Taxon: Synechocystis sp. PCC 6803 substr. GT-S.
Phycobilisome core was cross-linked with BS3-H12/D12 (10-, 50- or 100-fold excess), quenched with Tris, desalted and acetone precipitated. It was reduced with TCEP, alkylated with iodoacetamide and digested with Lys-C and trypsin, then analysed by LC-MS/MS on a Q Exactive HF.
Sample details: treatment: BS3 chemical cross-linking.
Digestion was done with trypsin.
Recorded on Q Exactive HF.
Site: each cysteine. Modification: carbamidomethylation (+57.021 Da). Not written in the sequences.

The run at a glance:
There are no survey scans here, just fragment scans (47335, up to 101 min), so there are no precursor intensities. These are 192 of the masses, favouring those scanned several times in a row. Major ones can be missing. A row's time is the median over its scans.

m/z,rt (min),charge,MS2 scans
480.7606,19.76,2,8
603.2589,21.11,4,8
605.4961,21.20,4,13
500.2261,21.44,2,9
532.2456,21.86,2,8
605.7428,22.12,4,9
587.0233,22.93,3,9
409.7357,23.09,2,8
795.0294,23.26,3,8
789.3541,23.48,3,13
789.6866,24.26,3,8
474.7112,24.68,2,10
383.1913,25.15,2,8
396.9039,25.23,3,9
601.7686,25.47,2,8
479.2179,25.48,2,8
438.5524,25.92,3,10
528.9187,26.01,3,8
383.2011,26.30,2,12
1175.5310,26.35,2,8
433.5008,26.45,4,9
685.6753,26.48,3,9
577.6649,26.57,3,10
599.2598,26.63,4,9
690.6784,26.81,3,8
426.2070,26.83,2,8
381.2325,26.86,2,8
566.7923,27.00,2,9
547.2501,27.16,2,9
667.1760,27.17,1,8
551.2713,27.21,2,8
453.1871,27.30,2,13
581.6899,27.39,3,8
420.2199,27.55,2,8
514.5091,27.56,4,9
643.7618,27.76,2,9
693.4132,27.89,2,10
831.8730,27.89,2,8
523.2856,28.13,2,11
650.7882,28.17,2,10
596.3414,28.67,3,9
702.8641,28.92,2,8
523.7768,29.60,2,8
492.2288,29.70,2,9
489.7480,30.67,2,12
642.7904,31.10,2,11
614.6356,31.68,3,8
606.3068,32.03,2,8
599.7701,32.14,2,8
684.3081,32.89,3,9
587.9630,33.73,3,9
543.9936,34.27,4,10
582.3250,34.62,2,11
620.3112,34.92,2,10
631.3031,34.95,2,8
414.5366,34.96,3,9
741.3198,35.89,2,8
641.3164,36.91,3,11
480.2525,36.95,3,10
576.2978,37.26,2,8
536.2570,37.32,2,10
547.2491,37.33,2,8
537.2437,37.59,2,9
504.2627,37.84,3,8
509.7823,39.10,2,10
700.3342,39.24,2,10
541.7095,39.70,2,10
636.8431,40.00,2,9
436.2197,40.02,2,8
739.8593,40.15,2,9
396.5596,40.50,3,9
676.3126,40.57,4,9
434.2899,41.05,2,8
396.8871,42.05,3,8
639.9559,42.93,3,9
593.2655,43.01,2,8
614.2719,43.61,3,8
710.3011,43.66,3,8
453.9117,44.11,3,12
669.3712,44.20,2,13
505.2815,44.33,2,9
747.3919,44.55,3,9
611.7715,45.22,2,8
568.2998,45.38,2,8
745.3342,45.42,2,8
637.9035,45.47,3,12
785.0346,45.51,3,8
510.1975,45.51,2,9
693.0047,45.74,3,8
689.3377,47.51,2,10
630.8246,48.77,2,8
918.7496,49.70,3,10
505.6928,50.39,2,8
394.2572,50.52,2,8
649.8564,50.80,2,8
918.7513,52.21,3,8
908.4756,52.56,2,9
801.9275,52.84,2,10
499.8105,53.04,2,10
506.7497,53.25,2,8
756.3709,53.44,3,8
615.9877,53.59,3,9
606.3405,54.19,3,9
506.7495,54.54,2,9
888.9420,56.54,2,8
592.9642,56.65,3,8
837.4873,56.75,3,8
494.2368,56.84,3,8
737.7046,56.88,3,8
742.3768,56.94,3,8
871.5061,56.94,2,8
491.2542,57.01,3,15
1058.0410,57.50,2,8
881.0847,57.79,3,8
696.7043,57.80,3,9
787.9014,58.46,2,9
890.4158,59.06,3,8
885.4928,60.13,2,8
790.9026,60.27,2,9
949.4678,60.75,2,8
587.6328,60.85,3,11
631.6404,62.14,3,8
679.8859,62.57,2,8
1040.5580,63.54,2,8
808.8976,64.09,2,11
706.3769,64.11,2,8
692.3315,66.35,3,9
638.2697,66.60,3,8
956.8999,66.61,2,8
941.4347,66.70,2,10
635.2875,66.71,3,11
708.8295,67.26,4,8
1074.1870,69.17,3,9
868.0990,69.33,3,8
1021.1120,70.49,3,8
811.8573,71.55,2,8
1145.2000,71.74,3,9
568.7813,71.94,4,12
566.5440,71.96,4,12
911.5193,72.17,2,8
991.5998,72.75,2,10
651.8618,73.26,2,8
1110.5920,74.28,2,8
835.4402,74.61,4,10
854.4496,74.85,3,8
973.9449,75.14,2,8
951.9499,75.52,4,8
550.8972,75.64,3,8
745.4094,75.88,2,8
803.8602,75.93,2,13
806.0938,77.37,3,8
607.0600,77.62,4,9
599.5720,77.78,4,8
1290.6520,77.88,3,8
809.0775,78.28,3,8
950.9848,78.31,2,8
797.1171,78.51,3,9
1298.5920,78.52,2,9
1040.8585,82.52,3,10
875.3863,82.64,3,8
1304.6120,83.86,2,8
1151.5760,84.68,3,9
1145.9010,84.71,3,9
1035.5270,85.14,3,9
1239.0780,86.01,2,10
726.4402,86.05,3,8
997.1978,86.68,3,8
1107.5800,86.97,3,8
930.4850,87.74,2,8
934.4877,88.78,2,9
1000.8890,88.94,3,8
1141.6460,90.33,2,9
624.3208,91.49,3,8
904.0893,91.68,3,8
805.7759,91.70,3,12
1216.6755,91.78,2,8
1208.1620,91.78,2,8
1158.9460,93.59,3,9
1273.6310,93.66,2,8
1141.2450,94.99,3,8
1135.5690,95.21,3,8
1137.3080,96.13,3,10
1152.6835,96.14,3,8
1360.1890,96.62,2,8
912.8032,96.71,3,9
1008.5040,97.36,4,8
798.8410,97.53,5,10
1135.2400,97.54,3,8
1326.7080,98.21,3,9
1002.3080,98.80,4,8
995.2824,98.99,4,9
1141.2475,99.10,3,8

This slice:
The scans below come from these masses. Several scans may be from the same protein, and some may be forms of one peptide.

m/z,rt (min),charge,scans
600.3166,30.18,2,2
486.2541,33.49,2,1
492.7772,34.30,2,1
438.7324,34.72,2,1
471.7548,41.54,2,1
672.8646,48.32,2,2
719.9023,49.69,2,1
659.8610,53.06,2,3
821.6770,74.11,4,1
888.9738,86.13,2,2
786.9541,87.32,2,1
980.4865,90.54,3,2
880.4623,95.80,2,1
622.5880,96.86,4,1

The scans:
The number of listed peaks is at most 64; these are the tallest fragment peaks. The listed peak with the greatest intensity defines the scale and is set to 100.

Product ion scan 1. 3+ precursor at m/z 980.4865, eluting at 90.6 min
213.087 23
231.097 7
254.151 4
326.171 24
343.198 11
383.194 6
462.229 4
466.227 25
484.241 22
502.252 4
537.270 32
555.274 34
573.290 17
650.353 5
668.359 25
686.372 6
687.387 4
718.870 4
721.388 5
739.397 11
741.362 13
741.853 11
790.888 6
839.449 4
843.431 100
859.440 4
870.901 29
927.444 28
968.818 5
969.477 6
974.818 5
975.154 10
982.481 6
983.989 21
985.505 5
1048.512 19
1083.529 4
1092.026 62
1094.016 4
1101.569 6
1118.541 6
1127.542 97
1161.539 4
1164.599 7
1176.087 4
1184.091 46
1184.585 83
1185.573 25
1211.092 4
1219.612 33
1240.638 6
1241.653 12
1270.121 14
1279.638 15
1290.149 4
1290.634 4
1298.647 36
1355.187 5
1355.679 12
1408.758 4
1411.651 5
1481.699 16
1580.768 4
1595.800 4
Identified fragments:
462.229 y4
843.431 y8
1164.599 y11
1279.638 y12
1481.699 y14
741.362 y14 2+
1580.768 y15
790.888 y15 2+
870.901 y16 2+
927.444 y17 2+
983.989 y18 2+
1048.512 y19 2+
1092.026 y20 2+
1127.542 y21 2+
1184.091 y22 2+
1219.612 y23 2+
1270.121 y24 2+
1298.647 y25 2+
1355.187 y26 2+
231.097 b2
502.252 b5
573.290 b6
686.372 b7
1118.541 y21-H2O 2+
1211.092 y23-NH3 2+
213.087 b2-H2O
326.171 b3-H2O
383.194 b4-H2O
484.241 b5-H2O
555.274 b6-H2O
668.359 b7-H2O
739.397 b8-H2O
974.818 p-NH3 3+
343.198 LGTA internal
975.154 p-NH3 3+ isotope
1184.585 y22 2+ isotope
1355.679 y26 2+ isotope
Match: ETLGTAIASELLCVSDDALHPGNISAER (confident)

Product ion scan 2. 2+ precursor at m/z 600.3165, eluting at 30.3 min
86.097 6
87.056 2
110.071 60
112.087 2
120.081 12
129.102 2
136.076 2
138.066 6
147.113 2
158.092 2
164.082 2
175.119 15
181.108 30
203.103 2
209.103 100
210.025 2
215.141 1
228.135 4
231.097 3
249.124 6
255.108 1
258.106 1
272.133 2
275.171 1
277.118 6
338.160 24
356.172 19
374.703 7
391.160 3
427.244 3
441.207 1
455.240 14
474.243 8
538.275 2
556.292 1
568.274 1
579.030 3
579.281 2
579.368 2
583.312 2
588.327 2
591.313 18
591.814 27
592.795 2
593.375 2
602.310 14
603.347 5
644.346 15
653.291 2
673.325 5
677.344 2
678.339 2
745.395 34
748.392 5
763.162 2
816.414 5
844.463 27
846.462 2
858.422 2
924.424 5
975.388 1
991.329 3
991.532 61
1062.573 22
Identified fragments:
175.119 y1
474.243 y4
644.346 y6
745.395 y7
844.463 y8
991.532 y9
1062.573 y10
209.103 b2
356.172 b3
455.240 b4
556.292 b5
158.092 y1-NH3
272.133 y2-NH3
338.160 b3-H2O
538.275 b5-H2O
181.108 a2
427.244 a4
591.313 p-H2O 2+
86.097 Imm-L/I
87.056 Imm-N
110.071 Imm-H
112.087 Imm-R-NH3
120.081 Imm-F
Match: HAFVTGIANNR (confident)

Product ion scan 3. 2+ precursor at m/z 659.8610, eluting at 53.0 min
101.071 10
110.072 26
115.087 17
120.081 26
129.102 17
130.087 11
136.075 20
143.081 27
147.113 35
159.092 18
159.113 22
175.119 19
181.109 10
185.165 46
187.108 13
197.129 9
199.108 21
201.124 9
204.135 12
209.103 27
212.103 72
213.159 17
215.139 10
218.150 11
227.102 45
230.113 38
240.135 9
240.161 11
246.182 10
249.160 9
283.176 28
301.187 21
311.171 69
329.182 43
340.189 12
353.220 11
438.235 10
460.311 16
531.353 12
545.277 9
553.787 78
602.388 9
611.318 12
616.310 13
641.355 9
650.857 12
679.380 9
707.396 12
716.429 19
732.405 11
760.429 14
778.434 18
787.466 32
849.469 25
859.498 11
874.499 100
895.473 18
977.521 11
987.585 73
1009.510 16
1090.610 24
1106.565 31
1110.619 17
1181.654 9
Identified fragments:
147.113 y1
218.150 y2
732.405 y7
895.473 y8
1009.510 y9
1106.565 y10
553.787 y10 2+
213.159 b2
129.102 y1-H2O
130.087 y1-NH3
201.124 y2-NH3
545.277 y10-NH3 2+
185.165 a2
650.857 p-H2O 2+
136.075 Imm-Y
Match: VIPNYNLMGVAK (confident)
Looks chimeric with: AASVISANAATIVK, 2+, precursor 658.38. Ions: b2 143.081, b3 230.113, y2 246.182, b4 329.182, y4 460.311, y5 531.353, y6 602.388, y7 716.429, y8 787.466, y9 874.499, y10 987.585

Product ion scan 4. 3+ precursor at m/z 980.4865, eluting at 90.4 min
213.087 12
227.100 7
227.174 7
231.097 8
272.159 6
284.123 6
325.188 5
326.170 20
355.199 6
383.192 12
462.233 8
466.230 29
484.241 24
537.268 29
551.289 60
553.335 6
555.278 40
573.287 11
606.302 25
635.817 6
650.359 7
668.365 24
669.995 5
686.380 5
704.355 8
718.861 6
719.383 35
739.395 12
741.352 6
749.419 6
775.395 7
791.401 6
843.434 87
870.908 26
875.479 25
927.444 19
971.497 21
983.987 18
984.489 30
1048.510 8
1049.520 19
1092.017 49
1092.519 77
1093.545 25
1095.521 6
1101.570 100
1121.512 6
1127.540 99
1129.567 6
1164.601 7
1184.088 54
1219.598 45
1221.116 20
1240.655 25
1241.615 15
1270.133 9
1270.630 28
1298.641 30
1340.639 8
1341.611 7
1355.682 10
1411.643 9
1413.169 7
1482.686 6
The same precursor as scan 1 and at about the same time. Recurring here: that scan's y18 2+, y19 2+, y20 2+, y21 2+, y22 2+, y23 2+, y24 2+ and y25 2+.
Identified fragments:
462.233 y4
843.434 y8
1164.601 y11
741.352 y14 2+
870.908 y16 2+
927.444 y17 2+
983.987 y18 2+
1048.510 y19 2+
1092.017 y20 2+
1127.540 y21 2+
1184.088 y22 2+
1219.598 y23 2+
1270.133 y24 2+
1298.641 y25 2+
231.097 b2
573.287 b6
686.380 b7
213.087 b2-H2O
326.170 b3-H2O
383.192 b4-H2O
484.241 b5-H2O
555.278 b6-H2O
668.365 b7-H2O
739.395 b8-H2O
227.174 LL internal
272.159 TLG internal
984.489 y18 2+ isotope
1092.519 y20 2+ isotope
Match: ETLGTAIASELLCVSDDALHPGNISAER (confident)

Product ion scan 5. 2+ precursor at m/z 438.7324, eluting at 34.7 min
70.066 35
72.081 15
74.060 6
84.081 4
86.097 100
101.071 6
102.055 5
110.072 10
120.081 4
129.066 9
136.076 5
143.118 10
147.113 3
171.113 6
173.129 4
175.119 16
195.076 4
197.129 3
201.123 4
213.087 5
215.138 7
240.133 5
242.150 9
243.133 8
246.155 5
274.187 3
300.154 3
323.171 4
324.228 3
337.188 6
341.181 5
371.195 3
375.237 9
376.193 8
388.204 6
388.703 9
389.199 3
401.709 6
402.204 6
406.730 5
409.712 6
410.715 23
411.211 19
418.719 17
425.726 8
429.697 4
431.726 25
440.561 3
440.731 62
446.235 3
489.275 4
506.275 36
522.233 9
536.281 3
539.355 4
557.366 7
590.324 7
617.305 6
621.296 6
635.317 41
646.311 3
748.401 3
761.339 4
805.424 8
Identified fragments:
175.119 y1
274.187 y2
375.237 y3
506.275 y4
635.317 y5
748.401 y6
805.424 y7
129.066 b2
242.150 b3
371.195 b4
617.305 y5-H2O
101.071 a2
300.154 GLE internal
72.081 Imm-V
74.060 Imm-T
86.097 Imm-L/I
102.055 Imm-E
Match: AGLEMTVR (confident)

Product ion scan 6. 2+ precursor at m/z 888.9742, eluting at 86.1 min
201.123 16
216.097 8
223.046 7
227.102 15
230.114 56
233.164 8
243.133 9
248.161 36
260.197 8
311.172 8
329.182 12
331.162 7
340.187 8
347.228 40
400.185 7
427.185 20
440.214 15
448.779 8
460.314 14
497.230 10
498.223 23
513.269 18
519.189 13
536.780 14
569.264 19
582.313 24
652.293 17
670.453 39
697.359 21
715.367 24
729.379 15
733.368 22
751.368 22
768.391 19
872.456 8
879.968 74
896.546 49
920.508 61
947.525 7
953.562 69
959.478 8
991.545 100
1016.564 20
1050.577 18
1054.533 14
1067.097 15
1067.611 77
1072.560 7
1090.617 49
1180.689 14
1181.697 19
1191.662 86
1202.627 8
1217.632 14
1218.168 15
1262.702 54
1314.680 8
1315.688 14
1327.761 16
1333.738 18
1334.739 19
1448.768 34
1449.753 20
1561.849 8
Identified fragments:
260.197 y2
920.508 y8
991.545 y9
1090.617 y10
1191.662 y11
1262.702 y12
1333.738 y13
1448.768 y14
1561.849 y15
216.097 b2
329.182 b3
311.172 b3-H2O
427.185 b4-NH3
498.223 b5-NH3
768.391 b8-H2O
879.968 p-H2O 2+
201.123 SI internal
243.133 LE internal
1334.739 y13 isotope
Match: QSIDAATVAGDFLEVLK (confident)

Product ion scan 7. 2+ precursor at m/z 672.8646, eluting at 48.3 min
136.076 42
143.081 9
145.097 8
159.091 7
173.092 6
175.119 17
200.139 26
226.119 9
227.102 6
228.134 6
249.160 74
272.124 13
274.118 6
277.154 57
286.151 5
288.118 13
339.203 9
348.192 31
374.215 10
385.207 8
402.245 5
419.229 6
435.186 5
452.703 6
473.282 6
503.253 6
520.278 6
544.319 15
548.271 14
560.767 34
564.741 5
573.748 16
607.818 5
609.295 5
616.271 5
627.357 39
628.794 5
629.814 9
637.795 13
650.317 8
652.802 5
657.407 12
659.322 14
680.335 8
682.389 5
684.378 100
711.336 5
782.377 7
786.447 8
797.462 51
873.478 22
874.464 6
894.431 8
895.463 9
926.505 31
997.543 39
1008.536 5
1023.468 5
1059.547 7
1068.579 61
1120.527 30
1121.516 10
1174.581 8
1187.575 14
Identified fragments:
175.119 y1
402.245 y3
627.357 y5
684.378 y6
797.462 y7
926.505 y8
997.543 y9
1068.579 y10
277.154 b2
348.192 b3
419.229 b4
548.271 b5
249.160 a2
520.278 a5
143.081 AA internal
200.139 NI-CO internal
226.119 PQ internal
228.134 NI internal
272.124 AAE internal
385.207 LAAE internal
136.076 Imm-Y
Match: YLAAELGPQNIR (confident)

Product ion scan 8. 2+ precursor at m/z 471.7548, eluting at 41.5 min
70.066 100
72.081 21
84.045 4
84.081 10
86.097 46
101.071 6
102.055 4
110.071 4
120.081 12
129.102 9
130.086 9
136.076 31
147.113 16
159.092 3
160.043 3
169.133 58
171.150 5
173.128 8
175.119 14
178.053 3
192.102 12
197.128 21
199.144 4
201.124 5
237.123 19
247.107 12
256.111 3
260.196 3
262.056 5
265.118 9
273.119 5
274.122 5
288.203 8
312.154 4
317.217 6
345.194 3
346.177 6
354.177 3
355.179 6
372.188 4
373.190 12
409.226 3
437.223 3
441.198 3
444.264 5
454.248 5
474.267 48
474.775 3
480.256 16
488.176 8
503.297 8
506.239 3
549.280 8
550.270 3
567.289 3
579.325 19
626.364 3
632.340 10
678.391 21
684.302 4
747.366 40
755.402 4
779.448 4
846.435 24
Identified fragments:
175.119 y1
480.256 y4
579.325 y5
678.391 y6
779.448 y7
265.118 b2
247.107 b2-H2O
346.177 b3-H2O
237.123 a2
72.081 Imm-V
120.081 Imm-F
136.076 Imm-Y
Match: YTVVFSAR (confident)

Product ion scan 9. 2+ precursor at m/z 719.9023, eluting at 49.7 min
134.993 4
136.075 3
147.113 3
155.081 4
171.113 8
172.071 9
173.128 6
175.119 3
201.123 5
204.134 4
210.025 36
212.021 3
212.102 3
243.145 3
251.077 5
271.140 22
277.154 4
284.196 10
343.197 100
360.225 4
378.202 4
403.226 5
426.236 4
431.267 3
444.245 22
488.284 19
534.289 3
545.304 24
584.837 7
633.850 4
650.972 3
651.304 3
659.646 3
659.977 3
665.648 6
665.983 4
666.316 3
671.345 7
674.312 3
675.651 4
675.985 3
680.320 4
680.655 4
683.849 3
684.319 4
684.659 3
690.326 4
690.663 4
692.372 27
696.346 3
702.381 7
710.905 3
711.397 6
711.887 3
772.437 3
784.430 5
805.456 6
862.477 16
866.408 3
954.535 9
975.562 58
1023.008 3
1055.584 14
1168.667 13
Identified fragments:
147.113 y1
534.289 y6
671.345 y7
784.430 y8
954.535 y10
1055.584 y11
1168.667 y12
584.837 y12 2+
172.071 b2
271.140 b3
201.123 y2-NH3
243.145 a3
710.905 p-H2O 2+
Match: NGVLTGLLHSAGTAK (confident)

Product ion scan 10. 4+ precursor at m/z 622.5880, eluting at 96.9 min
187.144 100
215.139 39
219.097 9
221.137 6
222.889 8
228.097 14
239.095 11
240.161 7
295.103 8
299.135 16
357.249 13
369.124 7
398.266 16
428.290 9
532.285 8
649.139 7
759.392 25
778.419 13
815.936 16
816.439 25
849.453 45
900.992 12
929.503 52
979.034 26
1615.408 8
Identified fragments:
357.249 y3
428.290 y4
759.392 y13 2+
815.936 y14 2+
900.992 y16 2+
929.503 y17 2+
979.034 y18 2+
215.139 b2
187.144 a2
816.439 y14 2+ isotope
Match: TLASSAVGGILDMIHHVEEVAPLK (probable)

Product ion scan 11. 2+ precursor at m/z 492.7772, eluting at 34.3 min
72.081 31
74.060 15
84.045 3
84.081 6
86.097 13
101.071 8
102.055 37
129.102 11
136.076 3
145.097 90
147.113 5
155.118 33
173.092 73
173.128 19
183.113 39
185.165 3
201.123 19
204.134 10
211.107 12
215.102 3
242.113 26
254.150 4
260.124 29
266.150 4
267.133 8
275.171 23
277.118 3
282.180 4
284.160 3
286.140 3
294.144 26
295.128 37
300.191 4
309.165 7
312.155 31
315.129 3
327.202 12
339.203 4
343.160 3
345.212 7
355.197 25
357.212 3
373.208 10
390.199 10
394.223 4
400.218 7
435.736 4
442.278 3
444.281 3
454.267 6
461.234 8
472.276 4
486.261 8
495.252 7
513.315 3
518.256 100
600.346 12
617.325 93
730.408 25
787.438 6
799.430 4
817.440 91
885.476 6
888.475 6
Identified fragments:
442.278 y4
513.315 y5
600.346 y6
357.212 y7 2+
885.476 y9
215.102 b2
72.081 Imm-V
86.097 Imm-L/I
Match: VN[+0.9840]GISAGPIR (likely)

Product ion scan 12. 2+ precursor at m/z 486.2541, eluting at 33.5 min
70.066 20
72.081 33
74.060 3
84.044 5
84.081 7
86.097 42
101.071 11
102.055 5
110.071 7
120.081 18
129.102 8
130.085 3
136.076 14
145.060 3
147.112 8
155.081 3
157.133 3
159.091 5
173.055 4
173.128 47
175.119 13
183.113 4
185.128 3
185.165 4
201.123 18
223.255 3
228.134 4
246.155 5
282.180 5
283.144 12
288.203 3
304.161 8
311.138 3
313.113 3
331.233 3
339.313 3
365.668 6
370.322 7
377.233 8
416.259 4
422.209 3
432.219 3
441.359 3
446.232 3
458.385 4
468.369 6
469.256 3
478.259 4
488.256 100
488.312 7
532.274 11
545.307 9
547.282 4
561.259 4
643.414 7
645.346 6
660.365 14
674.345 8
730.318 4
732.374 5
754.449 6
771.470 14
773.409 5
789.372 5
Identified fragments:
147.112 y1
547.282 y6
660.365 y7
311.138 b2
129.102 y1-H2O
130.085 y1-NH3
201.123 y2-NH3
283.144 a2
84.081 Imm-K-NH3
86.097 Imm-L/I
120.081 Imm-F
136.076 Imm-Y
Match: FYLNSAGAK via the M+1 peak (possible)

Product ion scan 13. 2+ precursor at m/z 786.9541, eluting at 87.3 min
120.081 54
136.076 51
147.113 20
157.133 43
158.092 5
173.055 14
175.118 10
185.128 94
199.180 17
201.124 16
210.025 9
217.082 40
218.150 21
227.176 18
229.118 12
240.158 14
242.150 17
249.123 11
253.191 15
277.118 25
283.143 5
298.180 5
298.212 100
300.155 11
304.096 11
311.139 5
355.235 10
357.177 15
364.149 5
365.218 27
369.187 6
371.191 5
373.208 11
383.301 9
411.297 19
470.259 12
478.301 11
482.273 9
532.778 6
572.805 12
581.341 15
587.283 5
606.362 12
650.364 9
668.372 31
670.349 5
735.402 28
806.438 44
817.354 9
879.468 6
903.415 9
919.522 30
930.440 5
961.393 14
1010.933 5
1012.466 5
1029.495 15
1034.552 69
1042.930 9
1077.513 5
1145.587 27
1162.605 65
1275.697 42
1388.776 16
Identified fragments:
147.113 y1
218.150 y2
365.218 y3
478.301 y4
606.362 y5
735.402 y6
806.438 y7
919.522 y8
1034.552 y9
1162.605 y10
1275.697 y11
1388.776 y12
185.128 b2
298.212 b3
411.297 b4
201.124 y2-NH3
1145.587 y10-NH3
572.805 y10-H2O 2+
157.133 a2
383.301 a4
199.180 II-CO internal
227.176 II internal
229.118 DL internal
242.150 LQ internal
300.155 DLA internal
355.235 ILQ internal
357.177 LQD internal
371.191 EQL internal
470.259 ILQD internal
120.081 Imm-F
Match: AIILQDLAEQLFAK (confident)
Looks chimeric with: DENANLVVAQLLFLEAEDPEK, 3+, precursor 786.40. Ions: y3 373.208, y7 817.354, y8 930.440, y9 1077.513

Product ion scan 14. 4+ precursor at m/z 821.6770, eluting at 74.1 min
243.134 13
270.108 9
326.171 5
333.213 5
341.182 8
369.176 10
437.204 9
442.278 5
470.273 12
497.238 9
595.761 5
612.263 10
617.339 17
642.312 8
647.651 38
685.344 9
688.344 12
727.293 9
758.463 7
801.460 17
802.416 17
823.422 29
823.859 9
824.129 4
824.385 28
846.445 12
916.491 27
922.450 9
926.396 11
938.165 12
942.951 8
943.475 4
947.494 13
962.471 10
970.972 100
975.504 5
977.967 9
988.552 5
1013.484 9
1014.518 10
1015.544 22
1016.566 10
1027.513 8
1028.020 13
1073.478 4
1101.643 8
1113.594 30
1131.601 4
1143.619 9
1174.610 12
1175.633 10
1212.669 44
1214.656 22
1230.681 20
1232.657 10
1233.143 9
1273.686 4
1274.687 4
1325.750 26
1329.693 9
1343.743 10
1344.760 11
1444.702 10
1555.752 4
Identified fragments:
333.213 y3
470.273 y4
617.339 y5
801.460 y7
916.491 y8
1015.544 y9
1143.619 y10
1214.656 y11
1329.693 y12
1444.702 y13
922.450 y17 2+
970.972 y18 2+
647.651 y18 3+
1027.513 y19 2+
685.344 y19 3+
1232.657 y23 2+
1014.518 y28 3+
243.134 b2
1131.601 b10
1230.681 b11
1343.743 b12
1555.752 y14-NH3
962.471 y18-NH3 2+
326.171 b3-H2O
802.416 b7-H2O
1113.594 b10-H2O
1212.669 b11-H2O
1325.750 b12-H2O
270.108 PGD internal
369.176 PGDV internal
497.238 PGDVQ internal
612.263 PGDVQD internal
1028.020 y19 2+ isotope
Match: ELTEPLHPTLVLPGDVQDDAQVDALFHSVK (confident)

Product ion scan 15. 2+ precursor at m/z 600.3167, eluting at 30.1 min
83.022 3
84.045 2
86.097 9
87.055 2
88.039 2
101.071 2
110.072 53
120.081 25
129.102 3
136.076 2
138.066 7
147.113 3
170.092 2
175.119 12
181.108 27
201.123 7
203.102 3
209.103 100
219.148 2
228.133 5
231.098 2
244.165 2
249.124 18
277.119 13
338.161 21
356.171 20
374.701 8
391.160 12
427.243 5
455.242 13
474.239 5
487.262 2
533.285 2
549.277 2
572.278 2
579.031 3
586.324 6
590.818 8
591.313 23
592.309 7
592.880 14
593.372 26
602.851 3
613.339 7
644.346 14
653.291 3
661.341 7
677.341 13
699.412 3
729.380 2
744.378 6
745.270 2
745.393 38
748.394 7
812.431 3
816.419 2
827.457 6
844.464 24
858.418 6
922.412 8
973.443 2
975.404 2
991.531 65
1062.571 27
The same precursor as scan 2 and at about the same time. The peaks in common include that scan's b4, y1, y4, y6, y7, y8, y9 and y10.
Identified fragments:
175.119 y1
474.239 y4
644.346 y6
745.393 y7
844.464 y8
991.531 y9
1062.571 y10
209.103 b2
356.171 b3
455.242 b4
487.262 y9-H2O 2+
338.161 b3-H2O
181.108 a2
427.243 a4
591.313 p-H2O 2+
201.123 VT internal
86.097 Imm-L/I
87.055 Imm-N
110.072 Imm-H
120.081 Imm-F
Match: HAFVTGIANNR (confident)

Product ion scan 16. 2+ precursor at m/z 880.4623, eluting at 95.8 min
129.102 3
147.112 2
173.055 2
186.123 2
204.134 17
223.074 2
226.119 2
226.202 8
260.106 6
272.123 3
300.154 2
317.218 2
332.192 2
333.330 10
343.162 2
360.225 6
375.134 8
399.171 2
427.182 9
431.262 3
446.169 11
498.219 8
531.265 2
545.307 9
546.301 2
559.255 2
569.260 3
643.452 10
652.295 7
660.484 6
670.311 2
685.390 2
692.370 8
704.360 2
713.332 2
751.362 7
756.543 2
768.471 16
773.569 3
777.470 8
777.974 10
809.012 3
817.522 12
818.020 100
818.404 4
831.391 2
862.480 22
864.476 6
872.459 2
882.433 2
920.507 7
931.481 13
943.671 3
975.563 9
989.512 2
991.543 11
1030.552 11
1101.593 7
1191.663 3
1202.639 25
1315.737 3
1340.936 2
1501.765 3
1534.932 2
Relative to scan 6, this peptide measures about 17.02 Da lighter. Recurring here: scan 6's y8, y9 and y11.
Identified fragments:
147.112 y1
920.507 y8
991.543 y9
1191.663 y11
427.182 b4
498.219 b5
569.260 b6
670.311 b7
129.102 y1-H2O
1315.737 y13-H2O
652.295 b7-H2O
751.362 b8-H2O
Match: [-17.0265]-QSIDAATVAGDFLEVLK (probable)
Looks chimeric with: MQDAITAVINSADVQGK, 2+, precursor 880.94. Ions: y2 204.134, b2 260.106, y3 332.192, b3 375.134, y4 431.262, b4 446.169, b5 559.255, y7 704.360, y8 818.404, y9 931.481, y10 1030.552, y11 1101.593, y12 1202.639

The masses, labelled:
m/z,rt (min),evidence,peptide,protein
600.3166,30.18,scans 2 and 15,HAFVTGIANNR,fabI
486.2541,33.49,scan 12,FYLNSAGAK via the M+1 peak (only a guess),"Sll0887 protein (Q55361), if the peptide is right"
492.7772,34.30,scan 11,VN[+0.9840]GISAGPIR (uncertain),"fabI, if the peptide is right"
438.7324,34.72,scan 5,AGLEMTVR,fabI
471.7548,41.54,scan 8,YTVVFSAR,Sll0887 protein (Q55361)
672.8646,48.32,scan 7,YLAAELGPQNIR,fabI
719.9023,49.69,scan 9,NGVLTGLLHSAGTAK,Sll0887 protein (Q55361)
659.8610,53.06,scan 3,VIPNYNLMGVAK,fabI
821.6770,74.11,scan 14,ELTEPLHPTLVLPGDVQDDAQVDALFHSVK,fabI
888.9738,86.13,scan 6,QSIDAATVAGDFLEVLK,Sll0887 protein (Q55361)
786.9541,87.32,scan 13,AIILQDLAEQLFAK,gltA
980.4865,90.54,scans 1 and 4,ETLGTAIASELLCVSDDALHPGNISAER,Sll0887 protein (Q55361)
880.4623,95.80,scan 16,[-17.0265]-QSIDAATVAGDFLEVLK,Sll0887 protein (Q55361)
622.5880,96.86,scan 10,TLASSAVGGILDMIHHVEEVAPLK,fabI

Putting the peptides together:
- Scans 1, 4, 6, 8, 9 and 16: 4 peptides of Sll0887 protein (sll0887, Q55361). These scans cover residues 230-237, 265-292, 308-322 and 400-416 of its 446 residues. Scan 12 may belong here too.
- Scans 2, 3, 5, 7, 10, 14 and 15: 6 peptides of Enoyl-[acyl-carrier-protein] reductase [NADH] FabI (fabI, P73016). These scans cover residues 8-18, 53-82, 154-185 and 196-219 of its 258 residues. Scan 11 may belong here too.